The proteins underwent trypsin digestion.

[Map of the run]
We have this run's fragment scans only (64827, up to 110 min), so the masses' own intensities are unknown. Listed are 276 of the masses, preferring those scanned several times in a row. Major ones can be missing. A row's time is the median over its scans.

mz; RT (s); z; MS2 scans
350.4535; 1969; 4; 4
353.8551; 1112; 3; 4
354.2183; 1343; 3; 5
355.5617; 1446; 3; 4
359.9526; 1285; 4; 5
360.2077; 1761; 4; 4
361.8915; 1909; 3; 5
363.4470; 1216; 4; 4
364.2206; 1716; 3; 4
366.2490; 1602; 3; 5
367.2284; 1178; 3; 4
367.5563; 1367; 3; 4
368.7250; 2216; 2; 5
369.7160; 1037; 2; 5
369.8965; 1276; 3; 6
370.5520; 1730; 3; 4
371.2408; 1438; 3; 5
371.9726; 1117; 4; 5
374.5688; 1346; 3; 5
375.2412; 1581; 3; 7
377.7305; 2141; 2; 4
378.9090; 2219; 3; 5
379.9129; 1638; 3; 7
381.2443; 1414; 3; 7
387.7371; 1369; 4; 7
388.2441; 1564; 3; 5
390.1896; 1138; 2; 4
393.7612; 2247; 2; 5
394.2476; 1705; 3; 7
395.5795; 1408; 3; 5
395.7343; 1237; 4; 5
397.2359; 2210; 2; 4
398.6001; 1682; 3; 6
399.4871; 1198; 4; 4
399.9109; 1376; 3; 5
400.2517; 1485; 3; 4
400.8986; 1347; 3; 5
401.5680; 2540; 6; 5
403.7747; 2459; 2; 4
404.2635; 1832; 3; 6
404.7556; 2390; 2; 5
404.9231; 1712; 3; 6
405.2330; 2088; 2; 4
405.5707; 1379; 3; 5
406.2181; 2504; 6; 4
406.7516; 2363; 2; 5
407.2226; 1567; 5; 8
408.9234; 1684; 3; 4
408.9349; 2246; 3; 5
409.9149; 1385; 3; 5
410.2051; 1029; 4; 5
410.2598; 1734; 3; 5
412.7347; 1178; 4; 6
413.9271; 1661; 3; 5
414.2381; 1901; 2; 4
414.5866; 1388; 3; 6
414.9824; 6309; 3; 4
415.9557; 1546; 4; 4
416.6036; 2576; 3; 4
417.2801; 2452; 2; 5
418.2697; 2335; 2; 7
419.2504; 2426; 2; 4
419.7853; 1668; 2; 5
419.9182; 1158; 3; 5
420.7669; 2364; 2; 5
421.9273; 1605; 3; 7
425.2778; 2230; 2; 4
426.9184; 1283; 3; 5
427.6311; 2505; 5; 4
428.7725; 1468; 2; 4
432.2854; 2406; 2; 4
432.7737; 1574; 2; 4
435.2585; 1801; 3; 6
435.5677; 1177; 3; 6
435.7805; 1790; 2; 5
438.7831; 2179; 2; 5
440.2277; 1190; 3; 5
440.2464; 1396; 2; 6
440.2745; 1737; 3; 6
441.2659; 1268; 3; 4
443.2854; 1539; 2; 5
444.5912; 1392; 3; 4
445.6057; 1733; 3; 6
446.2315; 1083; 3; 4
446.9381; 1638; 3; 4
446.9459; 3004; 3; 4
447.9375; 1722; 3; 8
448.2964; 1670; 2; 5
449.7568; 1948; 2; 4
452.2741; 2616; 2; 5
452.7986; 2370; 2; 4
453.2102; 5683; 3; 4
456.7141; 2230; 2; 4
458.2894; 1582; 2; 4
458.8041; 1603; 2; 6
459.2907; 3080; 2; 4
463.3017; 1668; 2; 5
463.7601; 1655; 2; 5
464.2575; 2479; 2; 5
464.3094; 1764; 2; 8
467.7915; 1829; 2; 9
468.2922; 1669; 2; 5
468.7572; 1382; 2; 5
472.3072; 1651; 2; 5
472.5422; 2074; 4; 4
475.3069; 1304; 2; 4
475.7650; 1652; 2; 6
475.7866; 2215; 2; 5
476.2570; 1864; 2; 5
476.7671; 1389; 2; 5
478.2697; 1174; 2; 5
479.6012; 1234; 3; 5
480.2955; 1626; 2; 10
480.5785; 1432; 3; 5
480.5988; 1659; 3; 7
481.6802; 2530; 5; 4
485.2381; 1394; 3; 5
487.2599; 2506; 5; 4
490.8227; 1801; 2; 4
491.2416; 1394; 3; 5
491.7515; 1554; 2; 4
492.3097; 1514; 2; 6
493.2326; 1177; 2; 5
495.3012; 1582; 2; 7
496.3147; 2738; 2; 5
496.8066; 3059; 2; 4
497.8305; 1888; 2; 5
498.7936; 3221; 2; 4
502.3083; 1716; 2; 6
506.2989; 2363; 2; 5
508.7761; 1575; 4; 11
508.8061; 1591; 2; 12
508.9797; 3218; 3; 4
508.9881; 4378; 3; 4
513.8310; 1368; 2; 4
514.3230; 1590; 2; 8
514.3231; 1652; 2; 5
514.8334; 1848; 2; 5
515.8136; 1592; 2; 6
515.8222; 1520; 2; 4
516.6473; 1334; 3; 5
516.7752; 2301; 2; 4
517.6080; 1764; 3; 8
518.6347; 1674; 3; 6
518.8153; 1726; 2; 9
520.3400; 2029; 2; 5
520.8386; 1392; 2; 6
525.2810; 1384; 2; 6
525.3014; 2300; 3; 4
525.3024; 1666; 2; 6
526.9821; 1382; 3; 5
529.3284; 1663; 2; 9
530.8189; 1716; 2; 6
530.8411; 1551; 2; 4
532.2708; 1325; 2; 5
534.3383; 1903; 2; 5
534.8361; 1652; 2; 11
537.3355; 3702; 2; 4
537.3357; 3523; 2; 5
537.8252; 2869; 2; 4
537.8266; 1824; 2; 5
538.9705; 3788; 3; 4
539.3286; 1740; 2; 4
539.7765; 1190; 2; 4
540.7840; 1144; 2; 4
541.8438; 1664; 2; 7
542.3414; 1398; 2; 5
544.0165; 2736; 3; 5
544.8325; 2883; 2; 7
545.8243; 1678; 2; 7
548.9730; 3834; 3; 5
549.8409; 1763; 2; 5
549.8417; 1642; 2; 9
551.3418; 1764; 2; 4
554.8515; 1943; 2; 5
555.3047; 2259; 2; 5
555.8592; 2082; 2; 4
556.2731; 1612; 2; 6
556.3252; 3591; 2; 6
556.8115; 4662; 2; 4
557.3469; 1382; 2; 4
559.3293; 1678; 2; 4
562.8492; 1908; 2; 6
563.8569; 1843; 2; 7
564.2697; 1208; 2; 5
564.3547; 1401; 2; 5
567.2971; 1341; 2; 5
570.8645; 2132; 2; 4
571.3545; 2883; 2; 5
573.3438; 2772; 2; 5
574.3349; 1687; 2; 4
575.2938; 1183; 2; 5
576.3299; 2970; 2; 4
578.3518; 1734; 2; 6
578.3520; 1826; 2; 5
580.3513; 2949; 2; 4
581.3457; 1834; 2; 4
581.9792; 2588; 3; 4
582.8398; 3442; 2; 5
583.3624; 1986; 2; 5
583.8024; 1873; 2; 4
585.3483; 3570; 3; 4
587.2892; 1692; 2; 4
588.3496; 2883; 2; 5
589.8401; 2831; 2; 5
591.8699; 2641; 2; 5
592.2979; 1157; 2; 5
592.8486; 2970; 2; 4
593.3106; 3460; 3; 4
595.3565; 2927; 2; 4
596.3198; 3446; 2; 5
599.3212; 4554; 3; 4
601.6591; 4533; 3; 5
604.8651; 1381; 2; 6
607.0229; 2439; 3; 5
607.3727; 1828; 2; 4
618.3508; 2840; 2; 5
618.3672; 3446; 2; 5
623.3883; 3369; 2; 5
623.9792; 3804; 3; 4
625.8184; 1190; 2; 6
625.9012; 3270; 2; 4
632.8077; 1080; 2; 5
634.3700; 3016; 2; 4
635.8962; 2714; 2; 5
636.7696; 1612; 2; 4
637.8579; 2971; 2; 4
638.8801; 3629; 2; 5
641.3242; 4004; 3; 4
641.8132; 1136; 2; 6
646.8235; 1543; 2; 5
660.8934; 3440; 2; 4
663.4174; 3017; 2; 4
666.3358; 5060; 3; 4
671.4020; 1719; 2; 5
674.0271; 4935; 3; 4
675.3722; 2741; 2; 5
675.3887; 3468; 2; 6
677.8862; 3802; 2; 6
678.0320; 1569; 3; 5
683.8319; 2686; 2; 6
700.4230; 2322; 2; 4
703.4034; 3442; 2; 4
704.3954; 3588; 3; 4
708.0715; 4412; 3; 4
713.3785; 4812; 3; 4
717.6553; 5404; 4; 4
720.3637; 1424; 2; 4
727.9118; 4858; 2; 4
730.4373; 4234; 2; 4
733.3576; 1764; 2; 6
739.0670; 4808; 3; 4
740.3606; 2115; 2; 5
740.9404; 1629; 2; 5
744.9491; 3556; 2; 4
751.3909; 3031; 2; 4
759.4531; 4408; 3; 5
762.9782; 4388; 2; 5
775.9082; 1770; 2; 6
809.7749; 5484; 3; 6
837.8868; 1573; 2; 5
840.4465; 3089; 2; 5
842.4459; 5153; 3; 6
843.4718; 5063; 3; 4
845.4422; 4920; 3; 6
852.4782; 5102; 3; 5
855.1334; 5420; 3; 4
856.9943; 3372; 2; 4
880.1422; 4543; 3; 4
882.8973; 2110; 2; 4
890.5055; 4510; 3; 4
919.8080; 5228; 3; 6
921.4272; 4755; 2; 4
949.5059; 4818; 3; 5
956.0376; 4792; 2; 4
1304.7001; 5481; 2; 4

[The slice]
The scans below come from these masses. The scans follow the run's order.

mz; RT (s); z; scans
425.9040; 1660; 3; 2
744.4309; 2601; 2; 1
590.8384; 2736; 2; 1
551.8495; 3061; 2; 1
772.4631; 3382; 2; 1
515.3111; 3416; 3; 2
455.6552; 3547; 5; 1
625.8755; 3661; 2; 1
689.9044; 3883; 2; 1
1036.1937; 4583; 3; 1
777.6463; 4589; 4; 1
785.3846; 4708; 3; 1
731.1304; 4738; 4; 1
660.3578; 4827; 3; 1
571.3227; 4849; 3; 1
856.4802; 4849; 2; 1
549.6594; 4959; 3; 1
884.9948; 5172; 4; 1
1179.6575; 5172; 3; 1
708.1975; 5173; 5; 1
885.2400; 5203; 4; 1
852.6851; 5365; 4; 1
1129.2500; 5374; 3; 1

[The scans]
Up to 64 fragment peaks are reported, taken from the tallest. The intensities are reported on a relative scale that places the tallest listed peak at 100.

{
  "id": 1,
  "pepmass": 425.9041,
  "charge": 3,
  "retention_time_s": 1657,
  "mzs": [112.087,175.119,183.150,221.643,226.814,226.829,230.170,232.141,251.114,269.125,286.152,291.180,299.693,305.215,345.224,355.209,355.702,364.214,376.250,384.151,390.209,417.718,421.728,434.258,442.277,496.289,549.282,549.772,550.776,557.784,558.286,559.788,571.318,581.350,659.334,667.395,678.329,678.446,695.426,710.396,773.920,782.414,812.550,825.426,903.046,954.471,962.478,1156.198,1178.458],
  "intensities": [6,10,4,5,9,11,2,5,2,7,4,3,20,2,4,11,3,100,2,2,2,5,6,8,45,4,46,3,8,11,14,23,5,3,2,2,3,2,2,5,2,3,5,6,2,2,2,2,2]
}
Proposed peptide: (tmtpro)-EDERPIGR
Assignment confidence: 0.99
Annotated peaks: [(175.119, "y1"), (232.141, "y2"), (345.224, "y3"), (442.277, "y4"), (221.643, "y4++"), (299.693, "y5++"), (364.214, "y6++"), (421.728, "y7++"), (434.258, "b1"), (549.282, "b2"), (678.329, "b3"), (417.718, "b4++"), (581.350, "y5-NH3"), (291.180, "y5-NH3++"), (710.396, "y6-NH3"), (355.209, "y6-H2O++"), (355.702, "y6-NH3++"), (825.426, "y7-NH3"), (286.152, "int(ER)"), (496.289, "int(ERPI)"), (112.087, "R-NH3 immonium"), (305.215, "tag ion")]

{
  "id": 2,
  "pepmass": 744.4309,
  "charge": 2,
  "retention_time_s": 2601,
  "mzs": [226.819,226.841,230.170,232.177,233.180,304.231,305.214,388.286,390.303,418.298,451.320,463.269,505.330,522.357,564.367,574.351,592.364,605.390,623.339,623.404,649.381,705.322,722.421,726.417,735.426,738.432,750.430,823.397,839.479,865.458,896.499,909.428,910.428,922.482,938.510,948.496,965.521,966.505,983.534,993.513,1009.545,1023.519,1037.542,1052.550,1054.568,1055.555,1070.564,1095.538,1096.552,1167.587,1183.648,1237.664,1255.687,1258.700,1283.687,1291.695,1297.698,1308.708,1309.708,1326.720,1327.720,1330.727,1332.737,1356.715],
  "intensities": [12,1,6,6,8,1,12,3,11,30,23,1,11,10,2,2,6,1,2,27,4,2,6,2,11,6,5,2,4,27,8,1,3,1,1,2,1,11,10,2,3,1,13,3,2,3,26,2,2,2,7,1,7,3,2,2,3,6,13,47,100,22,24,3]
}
Proposed peptide: (tmtpro)-LSSGTDTAK(tmtpro)
Assignment confidence: 0.99
Annotated peaks: [(451.320, "y1"), (522.357, "y2"), (623.404, "y3"), (738.432, "y4"), (839.479, "y5"), (896.499, "y6"), (983.534, "y7"), (1070.564, "y8"), (418.298, "b1"), (505.330, "b2"), (592.364, "b3"), (649.381, "b4"), (750.430, "b5"), (865.458, "b6"), (966.505, "b7"), (1037.542, "b8"), (605.390, "y3-H2O"), (965.521, "y7-H2O"), (1052.550, "y8-H2O"), (574.351, "b3-H2O"), (948.496, "b7-H2O"), (390.303, "a1"), (564.367, "a3"), (938.510, "a7"), (1009.545, "a8"), (735.426, "prec-H2O++"), (305.214, "tag ion")]

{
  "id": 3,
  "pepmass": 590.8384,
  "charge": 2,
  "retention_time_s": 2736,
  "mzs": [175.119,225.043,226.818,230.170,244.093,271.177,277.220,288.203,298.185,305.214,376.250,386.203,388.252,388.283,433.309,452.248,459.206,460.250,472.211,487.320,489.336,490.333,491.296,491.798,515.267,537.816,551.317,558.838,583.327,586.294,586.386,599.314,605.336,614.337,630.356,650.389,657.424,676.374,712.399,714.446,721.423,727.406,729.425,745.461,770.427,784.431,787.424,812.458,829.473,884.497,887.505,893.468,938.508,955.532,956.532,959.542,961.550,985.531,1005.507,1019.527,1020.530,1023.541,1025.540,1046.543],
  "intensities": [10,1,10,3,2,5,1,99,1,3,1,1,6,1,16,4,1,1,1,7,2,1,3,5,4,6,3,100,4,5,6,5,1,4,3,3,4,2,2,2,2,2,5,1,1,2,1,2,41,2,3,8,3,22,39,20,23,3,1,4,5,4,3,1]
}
Proposed peptide: (tmtpro)-M(ox)VVAGDLR
Assignment confidence: 0.99
Annotated peaks: [(175.119, "y1"), (288.203, "y2"), (460.250, "y4"), (630.356, "y6"), (729.425, "y7"), (452.248, "b1"), (551.317, "b2"), (650.389, "b3"), (721.423, "b4"), (893.468, "b6"), (271.177, "y2-NH3"), (386.203, "y3-NH3"), (712.399, "y7-NH3"), (487.320, "b2-CH4SO"), (586.386, "b3-CH4SO"), (657.424, "b4-CH4SO"), (714.446, "b5-CH4SO"), (829.473, "b6-CH4SO"), (558.838, "prec-CH4SO++"), (244.093, "int(AGD)"), (305.214, "tag ion")]

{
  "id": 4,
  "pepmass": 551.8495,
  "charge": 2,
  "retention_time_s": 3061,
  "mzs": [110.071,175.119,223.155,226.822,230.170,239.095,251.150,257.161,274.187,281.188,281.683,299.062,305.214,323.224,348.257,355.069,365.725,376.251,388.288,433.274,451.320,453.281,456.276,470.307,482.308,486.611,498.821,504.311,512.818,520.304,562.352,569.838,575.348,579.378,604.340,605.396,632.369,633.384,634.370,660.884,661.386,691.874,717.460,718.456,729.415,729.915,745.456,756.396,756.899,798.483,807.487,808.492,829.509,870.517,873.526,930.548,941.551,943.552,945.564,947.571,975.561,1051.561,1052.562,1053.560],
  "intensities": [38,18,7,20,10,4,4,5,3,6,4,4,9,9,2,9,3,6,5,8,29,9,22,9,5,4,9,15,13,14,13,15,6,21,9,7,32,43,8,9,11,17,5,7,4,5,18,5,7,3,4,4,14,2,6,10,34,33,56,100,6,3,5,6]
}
Proposed peptide: no confident match

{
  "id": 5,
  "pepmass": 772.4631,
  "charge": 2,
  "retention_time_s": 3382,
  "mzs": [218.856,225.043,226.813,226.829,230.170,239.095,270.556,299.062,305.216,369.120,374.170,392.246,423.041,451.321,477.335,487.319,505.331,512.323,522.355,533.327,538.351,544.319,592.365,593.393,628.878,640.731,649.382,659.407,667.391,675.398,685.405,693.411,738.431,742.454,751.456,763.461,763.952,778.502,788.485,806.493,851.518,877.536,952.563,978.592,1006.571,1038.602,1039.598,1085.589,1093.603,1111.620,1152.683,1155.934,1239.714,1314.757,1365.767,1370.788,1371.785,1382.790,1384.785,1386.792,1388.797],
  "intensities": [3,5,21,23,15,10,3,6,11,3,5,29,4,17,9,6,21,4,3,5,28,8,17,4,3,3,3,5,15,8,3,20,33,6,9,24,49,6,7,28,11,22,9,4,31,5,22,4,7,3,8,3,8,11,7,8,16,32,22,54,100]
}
Proposed peptide: (tmtpro)-SISTIAESK(tmtpro)
Assignment confidence: 0.99
Annotated peaks: [(451.321, "y1"), (538.351, "y2"), (667.391, "y3"), (738.431, "y4"), (851.518, "y5"), (952.563, "y6"), (1039.598, "y7"), (1152.683, "y8"), (392.246, "b1"), (505.331, "b2"), (592.365, "b3"), (693.411, "b4"), (806.493, "b5"), (877.536, "b6"), (1006.571, "b7"), (1093.603, "b8"), (649.382, "y3-H2O"), (487.319, "b2-H2O"), (675.398, "b4-H2O"), (788.485, "b5-H2O"), (477.335, "a2"), (778.502, "a5"), (763.461, "prec-H2O++"), (763.952, "prec-NH3++"), (305.216, "tag ion")]

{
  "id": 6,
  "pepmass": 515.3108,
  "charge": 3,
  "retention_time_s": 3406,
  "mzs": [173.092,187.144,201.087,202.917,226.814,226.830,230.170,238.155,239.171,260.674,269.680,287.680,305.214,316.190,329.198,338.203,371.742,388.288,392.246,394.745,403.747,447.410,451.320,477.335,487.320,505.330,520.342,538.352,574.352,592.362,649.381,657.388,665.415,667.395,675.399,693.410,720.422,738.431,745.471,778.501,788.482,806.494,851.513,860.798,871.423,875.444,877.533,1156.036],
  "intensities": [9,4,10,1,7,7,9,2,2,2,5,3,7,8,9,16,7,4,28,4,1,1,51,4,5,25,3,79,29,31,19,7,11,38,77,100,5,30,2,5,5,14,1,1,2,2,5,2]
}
Same neutral mass as scan 5, at another charge and at about the same time. The peaks in common include scan 5's b4, b5, b6, y1, y2, y3, y4 and y5.
Proposed peptide: (tmtpro)-SISTIAESK(tmtpro)
Assignment confidence: 0.99
Annotated peaks: [(451.320, "y1"), (538.352, "y2"), (269.680, "y2++"), (667.395, "y3"), (738.431, "y4"), (851.513, "y5"), (392.246, "b1"), (505.330, "b2"), (592.362, "b3"), (693.410, "b4"), (806.494, "b5"), (877.533, "b6"), (520.342, "y2-H2O"), (260.674, "y2-H2O++"), (649.381, "y3-H2O"), (720.422, "y4-H2O"), (487.320, "b2-H2O"), (574.352, "b3-H2O"), (675.399, "b4-H2O"), (788.482, "b5-H2O"), (477.335, "a2"), (665.415, "a4"), (778.501, "a5"), (173.092, "int(AE-CO)"), (201.087, "int(AE)"), (305.214, "tag ion")]

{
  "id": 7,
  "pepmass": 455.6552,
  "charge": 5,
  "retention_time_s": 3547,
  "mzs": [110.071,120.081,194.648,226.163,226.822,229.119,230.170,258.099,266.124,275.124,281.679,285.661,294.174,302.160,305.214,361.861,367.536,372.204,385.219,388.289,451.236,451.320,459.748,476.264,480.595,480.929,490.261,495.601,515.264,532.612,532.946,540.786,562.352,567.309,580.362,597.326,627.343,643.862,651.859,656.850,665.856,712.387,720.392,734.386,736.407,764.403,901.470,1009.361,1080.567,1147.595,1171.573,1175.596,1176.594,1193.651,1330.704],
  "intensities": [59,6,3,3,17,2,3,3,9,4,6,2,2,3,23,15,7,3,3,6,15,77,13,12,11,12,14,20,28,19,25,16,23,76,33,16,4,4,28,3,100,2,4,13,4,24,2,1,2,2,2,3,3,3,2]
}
Proposed peptide: (tmtpro)-FDLRDELHHQVEK(tmtpro)
Assignment confidence: 0.99
Annotated peaks: [(451.320, "y1"), (226.163, "y1++"), (580.362, "y2"), (567.309, "b2"), (476.264, "b5++"), (1080.567, "b6"), (540.786, "b6++"), (1193.651, "b7"), (597.326, "b7++"), (1330.704, "b8"), (665.856, "b8++"), (734.386, "b9++"), (532.612, "b10+++"), (562.352, "y2-H2O"), (281.679, "y2-H2O++"), (656.850, "b8-H2O++"), (229.119, "int(DL)"), (266.124, "int(HQ)"), (275.124, "int(HH)"), (385.219, "int(DLR)"), (110.071, "H immonium"), (120.081, "F immonium"), (305.214, "tag ion"), (532.946, "b10+++ 13C")]

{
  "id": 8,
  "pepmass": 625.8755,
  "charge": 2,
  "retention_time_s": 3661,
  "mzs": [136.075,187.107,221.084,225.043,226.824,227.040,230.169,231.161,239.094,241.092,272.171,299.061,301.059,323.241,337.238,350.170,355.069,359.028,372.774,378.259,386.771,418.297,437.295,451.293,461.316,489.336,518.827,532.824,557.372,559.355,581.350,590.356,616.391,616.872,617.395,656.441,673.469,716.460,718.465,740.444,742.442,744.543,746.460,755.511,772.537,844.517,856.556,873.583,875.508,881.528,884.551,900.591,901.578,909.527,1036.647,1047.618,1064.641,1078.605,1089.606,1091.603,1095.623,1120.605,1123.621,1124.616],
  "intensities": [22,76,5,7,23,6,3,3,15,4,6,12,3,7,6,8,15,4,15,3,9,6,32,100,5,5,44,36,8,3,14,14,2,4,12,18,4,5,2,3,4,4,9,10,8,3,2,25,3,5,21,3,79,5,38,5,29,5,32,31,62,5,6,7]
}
Proposed peptide: (tmtpro)-RLVVEYPA
Assignment confidence: 0.99
Annotated peaks: [(187.107, "y2"), (350.170, "y3"), (461.316, "b1"), (673.469, "b3"), (772.537, "b4"), (386.771, "b4++"), (901.578, "b5"), (451.293, "b5++"), (1064.641, "b6"), (532.824, "b6++"), (581.350, "b7++"), (557.372, "b2-NH3"), (656.441, "b3-NH3"), (755.511, "b4-NH3"), (378.259, "b4-NH3++"), (884.551, "b5-NH3"), (1047.618, "b6-NH3"), (744.543, "a4"), (873.583, "a5"), (1036.647, "a6"), (616.872, "prec-H2O++"), (136.075, "Y immonium")]

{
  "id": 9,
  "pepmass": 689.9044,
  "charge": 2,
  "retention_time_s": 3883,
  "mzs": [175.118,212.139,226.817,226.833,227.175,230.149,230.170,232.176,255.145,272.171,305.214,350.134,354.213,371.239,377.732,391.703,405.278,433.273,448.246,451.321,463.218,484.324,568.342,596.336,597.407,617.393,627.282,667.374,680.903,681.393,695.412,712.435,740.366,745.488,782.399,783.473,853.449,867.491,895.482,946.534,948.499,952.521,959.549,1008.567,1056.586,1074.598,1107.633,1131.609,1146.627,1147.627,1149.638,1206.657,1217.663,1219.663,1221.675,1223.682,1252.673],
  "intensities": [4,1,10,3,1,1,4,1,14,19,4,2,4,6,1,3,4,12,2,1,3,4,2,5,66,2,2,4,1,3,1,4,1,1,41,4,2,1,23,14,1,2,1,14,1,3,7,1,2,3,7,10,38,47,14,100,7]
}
Proposed peptide: (tmtpro)-QYADIIVPR
Assignment confidence: 0.99
Annotated peaks: [(175.118, "y1"), (272.171, "y2"), (371.239, "y3"), (484.324, "y4"), (597.407, "y5"), (712.435, "y6"), (783.473, "y7"), (946.534, "y8"), (433.273, "b1"), (596.336, "b2"), (667.374, "b3"), (782.399, "b4"), (895.482, "b5"), (1008.567, "b6"), (1107.633, "b7"), (255.145, "y2-NH3"), (354.213, "y3-NH3"), (695.412, "y6-NH3"), (405.278, "a1"), (568.342, "a2"), (867.491, "a5"), (680.903, "prec-H2O++"), (681.393, "prec-NH3++"), (227.175, "int(II)"), (350.134, "int(YAD)"), (463.218, "int(YADI)"), (305.214, "tag ion")]

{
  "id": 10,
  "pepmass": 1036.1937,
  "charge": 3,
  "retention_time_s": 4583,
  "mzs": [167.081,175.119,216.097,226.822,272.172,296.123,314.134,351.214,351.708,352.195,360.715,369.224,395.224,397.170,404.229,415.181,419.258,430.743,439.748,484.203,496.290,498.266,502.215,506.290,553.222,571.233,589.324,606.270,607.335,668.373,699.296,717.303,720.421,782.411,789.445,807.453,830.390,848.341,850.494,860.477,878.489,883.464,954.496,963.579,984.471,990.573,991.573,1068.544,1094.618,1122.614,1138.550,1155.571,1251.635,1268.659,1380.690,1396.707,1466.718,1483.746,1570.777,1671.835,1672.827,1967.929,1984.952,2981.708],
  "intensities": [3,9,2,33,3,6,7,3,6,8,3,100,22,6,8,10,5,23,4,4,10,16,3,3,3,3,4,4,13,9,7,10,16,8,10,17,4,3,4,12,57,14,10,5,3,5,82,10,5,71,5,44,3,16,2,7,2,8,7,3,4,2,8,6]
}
Proposed peptide: (tmtpro)-NSTLSALMPSETSSQISNATNGIEPPR
Assignment confidence: 0.99
Annotated peaks: [(175.119, "y1"), (272.172, "y2"), (369.224, "y3"), (498.266, "y4"), (668.373, "y6"), (782.411, "y7"), (883.464, "y8"), (954.496, "y9"), (1068.544, "y10"), (1155.571, "y11"), (1268.659, "y12"), (1396.707, "y13"), (1483.746, "y14"), (1570.777, "y15"), (1671.835, "y16"), (1984.952, "y19"), (419.258, "b1"), (506.290, "b2"), (607.335, "b3"), (720.421, "b4"), (807.453, "b5"), (878.489, "b6"), (991.573, "b7"), (1122.614, "b8"), (351.214, "y3-H2O"), (352.195, "y3-NH3"), (1138.550, "y11-NH3"), (1251.635, "y12-NH3"), (1466.718, "y14-NH3"), (1967.929, "y19-NH3"), (984.471, "y19-NH3++"), (589.324, "b3-H2O"), (789.445, "b5-H2O"), (860.477, "b6-H2O"), (850.494, "a6"), (963.579, "a7"), (1094.618, "a8"), (216.097, "int(SQ)"), (296.123, "int(PSE-H2O)"), (314.134, "int(PSE)"), (415.181, "int(PSET)"), (502.215, "int(PSETS)"), (1672.827, "y16 13C")]

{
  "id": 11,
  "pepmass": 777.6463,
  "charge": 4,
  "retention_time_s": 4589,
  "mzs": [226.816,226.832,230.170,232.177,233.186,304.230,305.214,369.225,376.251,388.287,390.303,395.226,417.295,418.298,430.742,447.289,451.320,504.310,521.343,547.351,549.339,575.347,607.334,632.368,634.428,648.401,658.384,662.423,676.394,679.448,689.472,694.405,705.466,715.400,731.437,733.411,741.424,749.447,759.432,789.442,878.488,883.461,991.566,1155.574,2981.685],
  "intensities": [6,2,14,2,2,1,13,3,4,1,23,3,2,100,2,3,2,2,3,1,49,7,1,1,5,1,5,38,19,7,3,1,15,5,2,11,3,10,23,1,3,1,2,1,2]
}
Proposed peptide: (tmtpro)-NSTLSALMPSETSSQISNATNGIEPPR as its M+1 isotope
Assignment confidence: 0.60
Annotated peaks: [(369.225, "y3"), (883.461, "y8"), (1155.574, "y11"), (607.334, "b3"), (878.488, "b6"), (991.566, "b7"), (789.442, "b5-H2O"), (305.214, "tag ion")]

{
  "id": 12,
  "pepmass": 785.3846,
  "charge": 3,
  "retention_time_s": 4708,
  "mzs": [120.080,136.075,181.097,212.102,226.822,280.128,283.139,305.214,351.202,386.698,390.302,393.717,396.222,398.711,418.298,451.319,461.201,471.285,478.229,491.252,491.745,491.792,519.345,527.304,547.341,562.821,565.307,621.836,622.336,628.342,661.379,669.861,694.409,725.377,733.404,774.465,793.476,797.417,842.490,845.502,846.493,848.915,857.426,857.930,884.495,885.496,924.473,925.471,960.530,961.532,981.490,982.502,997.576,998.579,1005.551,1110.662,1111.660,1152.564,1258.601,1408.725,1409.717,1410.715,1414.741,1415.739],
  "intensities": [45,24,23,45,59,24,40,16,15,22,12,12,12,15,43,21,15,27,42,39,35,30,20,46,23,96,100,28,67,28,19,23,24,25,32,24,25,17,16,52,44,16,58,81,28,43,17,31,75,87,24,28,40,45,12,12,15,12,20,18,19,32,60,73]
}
Proposed peptide: (tmtpro)-INELAHAAMTNQDYPTFN
Assignment confidence: 0.98
Annotated peaks: [(280.128, "y2"), (478.229, "y4"), (418.298, "b1"), (661.379, "b3"), (774.465, "b4"), (845.502, "b5"), (527.304, "b7++"), (562.821, "b8++"), (628.342, "b9++"), (857.426, "b13++"), (461.201, "y4-NH3"), (669.861, "b10-H2O++"), (848.915, "b13-NH3++"), (390.302, "a1"), (120.080, "F immonium"), (136.075, "Y immonium"), (305.214, "tag ion"), (857.930, "b13++ 13C")]

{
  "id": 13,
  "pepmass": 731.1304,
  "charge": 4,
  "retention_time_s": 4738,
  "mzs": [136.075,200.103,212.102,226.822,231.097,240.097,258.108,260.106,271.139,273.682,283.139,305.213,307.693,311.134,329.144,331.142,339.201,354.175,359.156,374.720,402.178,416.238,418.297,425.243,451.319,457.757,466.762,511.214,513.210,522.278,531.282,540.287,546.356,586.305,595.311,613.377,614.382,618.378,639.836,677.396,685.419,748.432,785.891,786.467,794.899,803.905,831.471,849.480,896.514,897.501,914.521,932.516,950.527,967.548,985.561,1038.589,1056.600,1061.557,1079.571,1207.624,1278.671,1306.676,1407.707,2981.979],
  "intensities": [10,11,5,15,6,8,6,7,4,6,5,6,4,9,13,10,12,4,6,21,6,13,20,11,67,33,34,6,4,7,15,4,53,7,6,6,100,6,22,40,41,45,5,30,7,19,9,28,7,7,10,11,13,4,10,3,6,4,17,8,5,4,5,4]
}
Proposed peptide: (tmtpro)-IQMATTEQAEQAMQAAQTAYK(tmtpro)
Assignment confidence: 0.99
Annotated peaks: [(451.319, "y1"), (614.382, "y2"), (307.693, "y2++"), (685.419, "y3"), (786.467, "y4"), (914.521, "y5"), (985.561, "y6"), (1056.600, "y7"), (418.297, "b1"), (546.356, "b2"), (677.396, "b3"), (748.432, "b4"), (849.480, "b5"), (950.527, "b6"), (1079.571, "b7"), (1207.624, "b8"), (1278.671, "b9"), (1407.707, "b10"), (896.514, "y5-H2O"), (897.501, "y5-NH3"), (967.548, "y6-H2O"), (1038.589, "y7-H2O"), (831.471, "b5-H2O"), (932.516, "b6-H2O"), (1061.557, "b7-H2O"), (200.103, "int(QA)"), (231.097, "int(TE)"), (240.097, "int(EQ-H2O)"), (258.108, "int(EQ)"), (260.106, "int(QM)"), (271.139, "int(QAA)"), (311.134, "int(EQA-H2O)"), (329.144, "int(EQA)"), (331.142, "int(QMA)"), (359.156, "int(TEQ)"), (402.178, "int(AMQA)"), (136.075, "Y immonium"), (305.213, "tag ion")]

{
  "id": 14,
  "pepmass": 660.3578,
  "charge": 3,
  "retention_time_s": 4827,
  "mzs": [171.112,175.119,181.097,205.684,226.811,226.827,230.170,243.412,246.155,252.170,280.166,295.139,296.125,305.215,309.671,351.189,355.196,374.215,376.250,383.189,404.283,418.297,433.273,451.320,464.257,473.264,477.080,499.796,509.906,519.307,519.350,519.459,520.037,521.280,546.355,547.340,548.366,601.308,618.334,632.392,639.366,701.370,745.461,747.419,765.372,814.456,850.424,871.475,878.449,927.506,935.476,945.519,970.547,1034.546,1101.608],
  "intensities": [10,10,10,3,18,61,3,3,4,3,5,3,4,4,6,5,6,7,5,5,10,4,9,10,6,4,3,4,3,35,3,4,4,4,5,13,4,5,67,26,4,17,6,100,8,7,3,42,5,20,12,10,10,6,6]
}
Proposed peptide: (tmtpro)-VDIDPTVGLM(ox)PFQAR
Assignment confidence: 0.99
Annotated peaks: [(175.119, "y1"), (246.155, "y2"), (374.215, "y3"), (521.280, "y4"), (618.334, "y5"), (309.671, "y5++"), (765.372, "y6"), (383.189, "y6++"), (878.449, "y7"), (935.476, "y8"), (1034.546, "y9"), (404.283, "b1"), (519.307, "b2"), (632.392, "b3"), (747.419, "b4"), (945.519, "b6"), (1101.608, "b8"), (601.308, "y5-NH3"), (701.370, "y6-CH4SO"), (351.189, "y6-CH4SO++"), (814.456, "y7-CH4SO"), (871.475, "y8-CH4SO"), (970.547, "y9-CH4SO"), (927.506, "b6-H2O"), (171.112, "int(GL)"), (355.196, "int(PTVG)"), (305.215, "tag ion")]

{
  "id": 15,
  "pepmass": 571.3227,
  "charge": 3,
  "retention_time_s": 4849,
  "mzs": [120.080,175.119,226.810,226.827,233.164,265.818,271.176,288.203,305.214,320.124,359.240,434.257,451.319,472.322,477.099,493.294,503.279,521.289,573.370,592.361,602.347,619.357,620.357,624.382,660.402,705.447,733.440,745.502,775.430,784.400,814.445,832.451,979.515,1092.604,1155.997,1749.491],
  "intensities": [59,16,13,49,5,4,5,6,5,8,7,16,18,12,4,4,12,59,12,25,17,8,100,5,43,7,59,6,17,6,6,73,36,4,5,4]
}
Proposed peptide: (tmtpro)-ESVLFGDSTLALR
Assignment confidence: 0.99
Annotated peaks: [(175.119, "y1"), (288.203, "y2"), (359.240, "y3"), (472.322, "y4"), (573.370, "y5"), (660.402, "y6"), (775.430, "y7"), (832.451, "y8"), (979.515, "y9"), (1092.604, "y10"), (434.257, "b1"), (521.289, "b2"), (620.357, "b3"), (733.440, "b4"), (271.176, "y2-NH3"), (814.445, "y8-H2O"), (503.279, "b2-H2O"), (602.347, "b3-H2O"), (493.294, "a2"), (592.361, "a3"), (705.447, "a4"), (320.124, "int(FGD)"), (120.080, "F immonium"), (305.214, "tag ion")]

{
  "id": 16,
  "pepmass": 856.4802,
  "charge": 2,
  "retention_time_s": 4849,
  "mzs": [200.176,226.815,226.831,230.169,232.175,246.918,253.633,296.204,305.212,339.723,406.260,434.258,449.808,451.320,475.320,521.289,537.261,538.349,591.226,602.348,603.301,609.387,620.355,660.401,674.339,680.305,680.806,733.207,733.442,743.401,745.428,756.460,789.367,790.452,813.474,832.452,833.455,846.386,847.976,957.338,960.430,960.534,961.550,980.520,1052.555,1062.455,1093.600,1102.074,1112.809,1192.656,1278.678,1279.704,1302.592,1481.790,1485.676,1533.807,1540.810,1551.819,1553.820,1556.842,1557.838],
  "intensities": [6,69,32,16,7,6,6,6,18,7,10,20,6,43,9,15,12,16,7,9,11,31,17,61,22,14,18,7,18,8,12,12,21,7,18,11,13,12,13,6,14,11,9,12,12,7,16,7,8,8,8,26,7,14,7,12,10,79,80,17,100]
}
Same neutral mass as scan 15, in a different charge state and at about the same time. The peaks in common include that scan's b1, b2, b3, b4, y6 and y8.
Proposed peptide: (tmtpro)-ESVLFGDSTLALR
Assignment confidence: 0.99
Annotated peaks: [(660.401, "y6"), (832.452, "y8"), (434.258, "b1"), (521.289, "b2"), (620.355, "b3"), (733.442, "b4"), (1052.555, "b7"), (602.348, "b3-H2O"), (406.260, "a1"), (847.976, "prec-NH3++"), (305.212, "tag ion")]

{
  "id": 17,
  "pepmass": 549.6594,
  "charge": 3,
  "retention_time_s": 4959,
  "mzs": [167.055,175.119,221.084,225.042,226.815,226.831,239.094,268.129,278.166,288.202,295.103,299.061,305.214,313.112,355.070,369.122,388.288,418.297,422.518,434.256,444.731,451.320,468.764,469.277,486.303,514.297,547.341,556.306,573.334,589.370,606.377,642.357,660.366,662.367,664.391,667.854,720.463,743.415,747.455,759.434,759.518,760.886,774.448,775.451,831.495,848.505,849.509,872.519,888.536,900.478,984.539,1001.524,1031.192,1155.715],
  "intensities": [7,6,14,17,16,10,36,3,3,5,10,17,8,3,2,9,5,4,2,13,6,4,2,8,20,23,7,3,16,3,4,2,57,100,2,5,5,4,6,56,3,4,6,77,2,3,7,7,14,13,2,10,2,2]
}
Proposed peptide: (tmtpro)-EIDLIVSSPLTR
Assignment confidence: 0.80
Other possibilities: (tmtpro)-ELDLIVSSPLTR (confidence 0.15)
The I/L forms fit the peaks equally well.
Annotated peaks (first sequence): [(175.119, "y1"), (486.303, "y4"), (573.334, "y5"), (660.366, "y6"), (759.434, "y7"), (872.519, "y8"), (434.256, "b1"), (547.341, "b2"), (662.367, "b3"), (775.451, "b4"), (888.536, "b5"), (469.277, "y4-NH3"), (556.306, "y5-NH3"), (278.166, "y5-H2O++"), (642.357, "y6-H2O"), (747.455, "a4"), (305.214, "tag ion")]

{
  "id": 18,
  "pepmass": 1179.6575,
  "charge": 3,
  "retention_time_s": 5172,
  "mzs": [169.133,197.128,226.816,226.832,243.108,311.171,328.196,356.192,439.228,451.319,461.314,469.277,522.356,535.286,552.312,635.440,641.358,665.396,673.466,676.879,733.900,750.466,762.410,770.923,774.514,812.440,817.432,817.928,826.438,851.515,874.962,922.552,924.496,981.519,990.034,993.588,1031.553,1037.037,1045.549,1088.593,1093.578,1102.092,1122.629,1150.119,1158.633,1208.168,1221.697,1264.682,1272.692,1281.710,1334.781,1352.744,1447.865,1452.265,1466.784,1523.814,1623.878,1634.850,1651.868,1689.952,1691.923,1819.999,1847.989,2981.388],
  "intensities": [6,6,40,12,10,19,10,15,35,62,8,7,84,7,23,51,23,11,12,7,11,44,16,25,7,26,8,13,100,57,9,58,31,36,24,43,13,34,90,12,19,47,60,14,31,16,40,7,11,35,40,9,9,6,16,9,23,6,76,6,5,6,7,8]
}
Proposed peptide: (tmtpro)-RLVTYQTDANGQPVNQILVEAATDIAK(tmtpro)
Assignment confidence: 0.99
Annotated peaks: [(451.319, "y1"), (522.356, "y2"), (635.440, "y3"), (750.466, "y4"), (851.515, "y5"), (922.552, "y6"), (993.588, "y7"), (1122.629, "y8"), (1221.697, "y9"), (1334.781, "y10"), (1447.865, "y11"), (1689.952, "y13"), (461.314, "b1"), (673.466, "b3"), (774.514, "b4"), (1281.710, "b8"), (641.358, "b8++"), (1352.744, "b9"), (676.879, "b9++"), (1466.784, "b10"), (733.900, "b10++"), (1523.814, "b11"), (762.410, "b11++"), (1651.868, "b12"), (826.438, "b12++"), (874.962, "b13++"), (1847.989, "b14"), (924.496, "b14++"), (981.519, "b15++"), (1045.549, "b16++"), (1102.092, "b17++"), (1158.633, "b18++"), (1208.168, "b19++"), (1272.692, "b20++"), (1264.682, "b8-NH3"), (1634.850, "b12-NH3"), (817.432, "b12-H2O++"), (817.928, "b12-NH3++"), (1037.037, "b16-NH3++"), (1093.578, "b17-NH3++"), (1150.119, "b18-NH3++"), (1623.878, "a12"), (1819.999, "a14"), (169.133, "int(PV-CO)"), (197.128, "int(PV)"), (243.108, "int(NQ)"), (311.171, "int(PVN)"), (356.192, "int(NQI)"), (439.228, "int(QPVN)"), (469.277, "int(NQIL)"), (552.312, "int(PVNQI)"), (665.396, "int(PVNQIL)")]

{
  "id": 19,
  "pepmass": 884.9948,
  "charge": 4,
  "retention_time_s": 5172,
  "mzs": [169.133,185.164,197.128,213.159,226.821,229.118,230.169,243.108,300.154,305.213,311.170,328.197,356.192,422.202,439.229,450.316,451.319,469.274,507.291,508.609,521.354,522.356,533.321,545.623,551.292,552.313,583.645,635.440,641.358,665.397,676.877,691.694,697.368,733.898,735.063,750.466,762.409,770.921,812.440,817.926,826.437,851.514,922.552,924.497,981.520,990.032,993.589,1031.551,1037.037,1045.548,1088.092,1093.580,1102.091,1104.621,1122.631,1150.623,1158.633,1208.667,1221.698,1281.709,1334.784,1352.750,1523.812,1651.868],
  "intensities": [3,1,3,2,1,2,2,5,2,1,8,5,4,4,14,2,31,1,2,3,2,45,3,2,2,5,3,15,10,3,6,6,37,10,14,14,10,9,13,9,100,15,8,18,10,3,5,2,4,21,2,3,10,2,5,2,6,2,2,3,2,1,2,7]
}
Same neutral mass as scan 18, in a different charge state and at about the same time. The peaks in common include that scan's y3, y4, y5, y6, y7, y8, y9 and y10.
Proposed peptide: (tmtpro)-RLVTYQTDANGQPVNQILVEAATDIAK(tmtpro)
Assignment confidence: 0.99
Annotated peaks: [(451.319, "y1"), (522.356, "y2"), (635.440, "y3"), (750.466, "y4"), (851.514, "y5"), (922.552, "y6"), (993.589, "y7"), (1122.631, "y8"), (1221.698, "y9"), (1334.784, "y10"), (533.321, "b6++"), (1281.709, "b8"), (641.358, "b8++"), (1352.750, "b9"), (676.877, "b9++"), (733.898, "b10++"), (1523.812, "b11"), (762.409, "b11++"), (1651.868, "b12"), (826.437, "b12++"), (924.497, "b14++"), (981.520, "b15++"), (1045.548, "b16++"), (1102.091, "b17++"), (1158.633, "b18++"), (1104.621, "y8-H2O"), (817.926, "b12-NH3++"), (1037.037, "b16-NH3++"), (1093.580, "b17-NH3++"), (169.133, "int(PV-CO)"), (185.164, "int(LV-CO)"), (197.128, "int(PV)"), (213.159, "int(LV)"), (229.118, "int(VE)"), (243.108, "int(NQ)"), (300.154, "int(VEA)"), (311.170, "int(PVN)"), (356.192, "int(NQI)"), (439.229, "int(QPVN)"), (469.274, "int(NQIL)"), (552.313, "int(PVNQI)"), (665.397, "int(PVNQIL)"), (305.213, "tag ion")]

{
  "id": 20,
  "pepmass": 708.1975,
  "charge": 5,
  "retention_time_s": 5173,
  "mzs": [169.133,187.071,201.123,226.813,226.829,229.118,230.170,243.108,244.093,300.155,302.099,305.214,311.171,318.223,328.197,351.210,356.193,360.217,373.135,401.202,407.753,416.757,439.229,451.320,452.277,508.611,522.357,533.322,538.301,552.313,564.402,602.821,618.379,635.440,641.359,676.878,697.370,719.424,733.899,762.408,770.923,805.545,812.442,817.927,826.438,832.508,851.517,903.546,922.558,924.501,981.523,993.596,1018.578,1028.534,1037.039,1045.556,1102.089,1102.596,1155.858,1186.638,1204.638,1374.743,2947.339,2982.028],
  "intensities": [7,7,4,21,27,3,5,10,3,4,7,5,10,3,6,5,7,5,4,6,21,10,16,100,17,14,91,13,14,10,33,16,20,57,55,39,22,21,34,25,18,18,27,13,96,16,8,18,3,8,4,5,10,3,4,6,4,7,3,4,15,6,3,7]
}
Same neutral mass as scan 18, in a different charge state and at about the same time. The peaks in common include that scan's b16++, b17++, y1, y2, y3, y5, y6 and y7.
Proposed peptide: (tmtpro)-RLVTYQTDANGQPVNQILVEAATDIAK(tmtpro)
Assignment confidence: 0.99
Annotated peaks: [(451.320, "y1"), (522.357, "y2"), (635.440, "y3"), (318.223, "y3++"), (851.517, "y5"), (922.558, "y6"), (993.596, "y7"), (533.322, "b6++"), (641.359, "b8++"), (676.878, "b9++"), (733.899, "b10++"), (762.408, "b11++"), (826.438, "b12++"), (924.501, "b14++"), (981.523, "b15++"), (1045.556, "b16++"), (1102.089, "b17++"), (817.927, "b12-NH3++"), (1037.039, "b16-NH3++"), (187.071, "int(DA)"), (201.123, "int(VT)"), (229.118, "int(VE)"), (243.108, "int(NQ)"), (300.155, "int(VEA)"), (311.171, "int(PVN)"), (356.193, "int(NQI)"), (401.202, "int(ATDI)"), (439.229, "int(QPVN)"), (552.313, "int(PVNQI)"), (305.214, "tag ion"), (1102.596, "b17++ 13C")]

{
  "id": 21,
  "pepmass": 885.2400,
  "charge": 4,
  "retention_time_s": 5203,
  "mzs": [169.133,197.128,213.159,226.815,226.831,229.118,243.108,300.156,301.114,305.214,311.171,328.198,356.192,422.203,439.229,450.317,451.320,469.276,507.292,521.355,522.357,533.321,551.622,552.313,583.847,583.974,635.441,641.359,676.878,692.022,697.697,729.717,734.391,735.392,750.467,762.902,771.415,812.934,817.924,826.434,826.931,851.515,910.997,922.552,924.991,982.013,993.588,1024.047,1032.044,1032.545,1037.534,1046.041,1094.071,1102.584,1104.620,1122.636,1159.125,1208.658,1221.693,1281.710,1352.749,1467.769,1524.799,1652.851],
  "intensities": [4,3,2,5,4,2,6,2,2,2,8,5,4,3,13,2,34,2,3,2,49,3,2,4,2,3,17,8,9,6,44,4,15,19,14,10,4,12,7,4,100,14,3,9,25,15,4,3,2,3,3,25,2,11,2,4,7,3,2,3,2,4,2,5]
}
Compared with scan 20, the neutral mass is about 0.98 Da heavier. Recurring here: scan 20's b8++, b9++, y1, y2, y3, y5, y6 and y7. Moved by the same mass, divided by the ion's charge: scan 20's b10++ to 734.391, b11++ to 762.902, b12++ to 826.931, b14++ to 924.991, b15++ to 982.013.
Proposed peptide: (tmtpro)-RLVTYQTDAN(deam)GQPVNQILVEAATDIAK(tmtpro)
Assignment confidence: 0.99
Annotated peaks: [(451.320, "y1"), (522.357, "y2"), (635.441, "y3"), (750.467, "y4"), (851.515, "y5"), (922.552, "y6"), (993.588, "y7"), (1122.636, "y8"), (1221.693, "y9"), (533.321, "b6++"), (583.847, "b7++"), (1281.710, "b8"), (641.359, "b8++"), (1352.749, "b9"), (676.878, "b9++"), (1467.769, "b10"), (734.391, "b10++"), (1524.799, "b11"), (762.902, "b11++"), (1652.851, "b12"), (826.931, "b12++"), (924.991, "b14++"), (982.013, "b15++"), (1046.041, "b16++"), (1102.584, "b17++"), (1159.125, "b18++"), (1208.658, "b19++"), (1104.620, "y8-H2O"), (817.924, "b12-H2O++"), (1037.534, "b16-NH3++"), (1094.071, "b17-NH3++"), (169.133, "int(PV-CO)"), (197.128, "int(PV)"), (213.159, "int(LV)"), (229.118, "int(VE)"), (243.108, "int(NQ)"), (300.156, "int(VEA)"), (301.114, "int(N(deam)GQ)"), (311.171, "int(PVN)"), (356.192, "int(NQI)"), (439.229, "int(QPVN)"), (469.276, "int(NQIL)"), (552.313, "int(PVNQI)"), (305.214, "tag ion")]

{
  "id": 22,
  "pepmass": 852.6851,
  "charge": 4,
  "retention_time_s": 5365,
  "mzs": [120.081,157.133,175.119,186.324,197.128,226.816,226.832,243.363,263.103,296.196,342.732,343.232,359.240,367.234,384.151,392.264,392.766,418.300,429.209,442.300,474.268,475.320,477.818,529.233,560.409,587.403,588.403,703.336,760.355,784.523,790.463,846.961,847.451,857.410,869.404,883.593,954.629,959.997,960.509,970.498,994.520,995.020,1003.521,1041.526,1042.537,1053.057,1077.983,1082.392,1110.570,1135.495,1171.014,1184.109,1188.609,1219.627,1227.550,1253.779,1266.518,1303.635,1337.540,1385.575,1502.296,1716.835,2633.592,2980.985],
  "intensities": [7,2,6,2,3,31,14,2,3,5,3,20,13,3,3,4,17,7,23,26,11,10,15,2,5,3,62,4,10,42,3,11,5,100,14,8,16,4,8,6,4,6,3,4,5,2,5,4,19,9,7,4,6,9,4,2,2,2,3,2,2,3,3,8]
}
Proposed peptide: (tmtpro)-LGIPVVAIADTNSDPESVDFAIPGNDDAIR and a sodium ion in place of a proton (+21.982 Da), position not fixed by the fragments
Assignment confidence: 0.90
Annotated peaks: [(175.119, "y1"), (359.240, "y3"), (474.268, "y4"), (703.336, "y6"), (760.355, "y7"), (857.410, "y8"), (429.209, "y8++"), (970.498, "y9"), (1041.526, "y10"), (1188.609, "y11"), (1303.635, "y12"), (869.404, "y16++"), (1077.983, "y20++"), (1135.495, "y21++"), (1171.014, "y22++"), (1227.550, "y23++"), (418.300, "b1"), (475.320, "b2"), (588.403, "b3"), (784.523, "b5"), (883.593, "b6"), (954.629, "b7"), (1253.779, "b10"), (560.409, "a3"), (197.128, "int(PV)"), (263.103, "int(DF)"), (296.196, "int(PVV)"), (367.234, "int(GIPV)"), (384.151, "int(PGND)"), (120.081, "F immonium"), (1042.537, "y10 13C")]

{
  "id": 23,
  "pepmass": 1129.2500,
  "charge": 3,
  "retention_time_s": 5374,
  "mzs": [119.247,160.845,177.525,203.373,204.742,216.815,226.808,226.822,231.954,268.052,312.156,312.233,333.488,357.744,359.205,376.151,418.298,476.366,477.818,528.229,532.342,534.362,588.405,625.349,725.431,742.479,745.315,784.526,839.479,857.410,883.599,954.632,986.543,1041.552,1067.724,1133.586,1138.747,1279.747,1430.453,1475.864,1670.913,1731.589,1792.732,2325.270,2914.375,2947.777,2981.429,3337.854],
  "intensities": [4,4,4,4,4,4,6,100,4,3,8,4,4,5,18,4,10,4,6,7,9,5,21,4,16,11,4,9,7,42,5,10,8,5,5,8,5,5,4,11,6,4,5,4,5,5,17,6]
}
Against scan 22, this peptide measures about 21.98 Da lighter. The peaks in common include scan 22's b1, b3, b5, b6, b7 and y8.
Proposed peptide: (tmtpro)-LGIPVVAIADTNSDPESVDFAIPGNDDAIR
Assignment confidence: 0.90
Annotated peaks: [(857.410, "y8"), (1041.552, "y10"), (418.298, "b1"), (588.405, "b3"), (784.526, "b5"), (883.599, "b6"), (954.632, "b7"), (1067.724, "b8"), (1138.747, "b9"), (1670.913, "b14"), (528.229, "int(PESVD)")]

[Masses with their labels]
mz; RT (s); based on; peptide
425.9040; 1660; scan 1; (tmtpro)-EDERPIGR
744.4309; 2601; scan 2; (tmtpro)-LSSGTDTAK(tmtpro)
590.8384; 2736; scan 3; (tmtpro)-M(ox)VVAGDLR
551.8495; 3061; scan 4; not assigned
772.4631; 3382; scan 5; (tmtpro)-SISTIAESK(tmtpro)
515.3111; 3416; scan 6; (tmtpro)-SISTIAESK(tmtpro)
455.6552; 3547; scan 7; (tmtpro)-FDLRDELHHQVEK(tmtpro)
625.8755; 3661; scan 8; (tmtpro)-RLVVEYPA
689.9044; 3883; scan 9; (tmtpro)-QYADIIVPR
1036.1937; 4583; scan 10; (tmtpro)-NSTLSALMPSETSSQISNATNGIEPPR
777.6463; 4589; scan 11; (tmtpro)-NSTLSALMPSETSSQISNATNGIEPPR as its M+1 isotope (uncertain)
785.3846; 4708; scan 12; (tmtpro)-INELAHAAMTNQDYPTFN
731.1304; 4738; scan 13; (tmtpro)-IQMATTEQAEQAMQAAQTAYK(tmtpro)
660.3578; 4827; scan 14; (tmtpro)-VDIDPTVGLM(ox)PFQAR
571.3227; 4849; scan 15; (tmtpro)-ESVLFGDSTLALR
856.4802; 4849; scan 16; (tmtpro)-ESVLFGDSTLALR
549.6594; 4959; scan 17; (tmtpro)-EIDLIVSSPLTR (I or L uncertain)
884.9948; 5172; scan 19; (tmtpro)-RLVTYQTDANGQPVNQILVEAATDIAK(tmtpro)
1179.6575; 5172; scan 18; (tmtpro)-RLVTYQTDANGQPVNQILVEAATDIAK(tmtpro)
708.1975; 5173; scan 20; (tmtpro)-RLVTYQTDANGQPVNQILVEAATDIAK(tmtpro)
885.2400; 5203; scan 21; (tmtpro)-RLVTYQTDAN(deam)GQPVNQILVEAATDIAK(tmtpro)
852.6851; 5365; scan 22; (tmtpro)-LGIPVVAIADTNSDPESVDFAIPGNDDAIR with a sodium ion in place of a proton (+21.982 Da); the site is not settled
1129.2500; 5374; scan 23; (tmtpro)-LGIPVVAIADTNSDPESVDFAIPGNDDAIR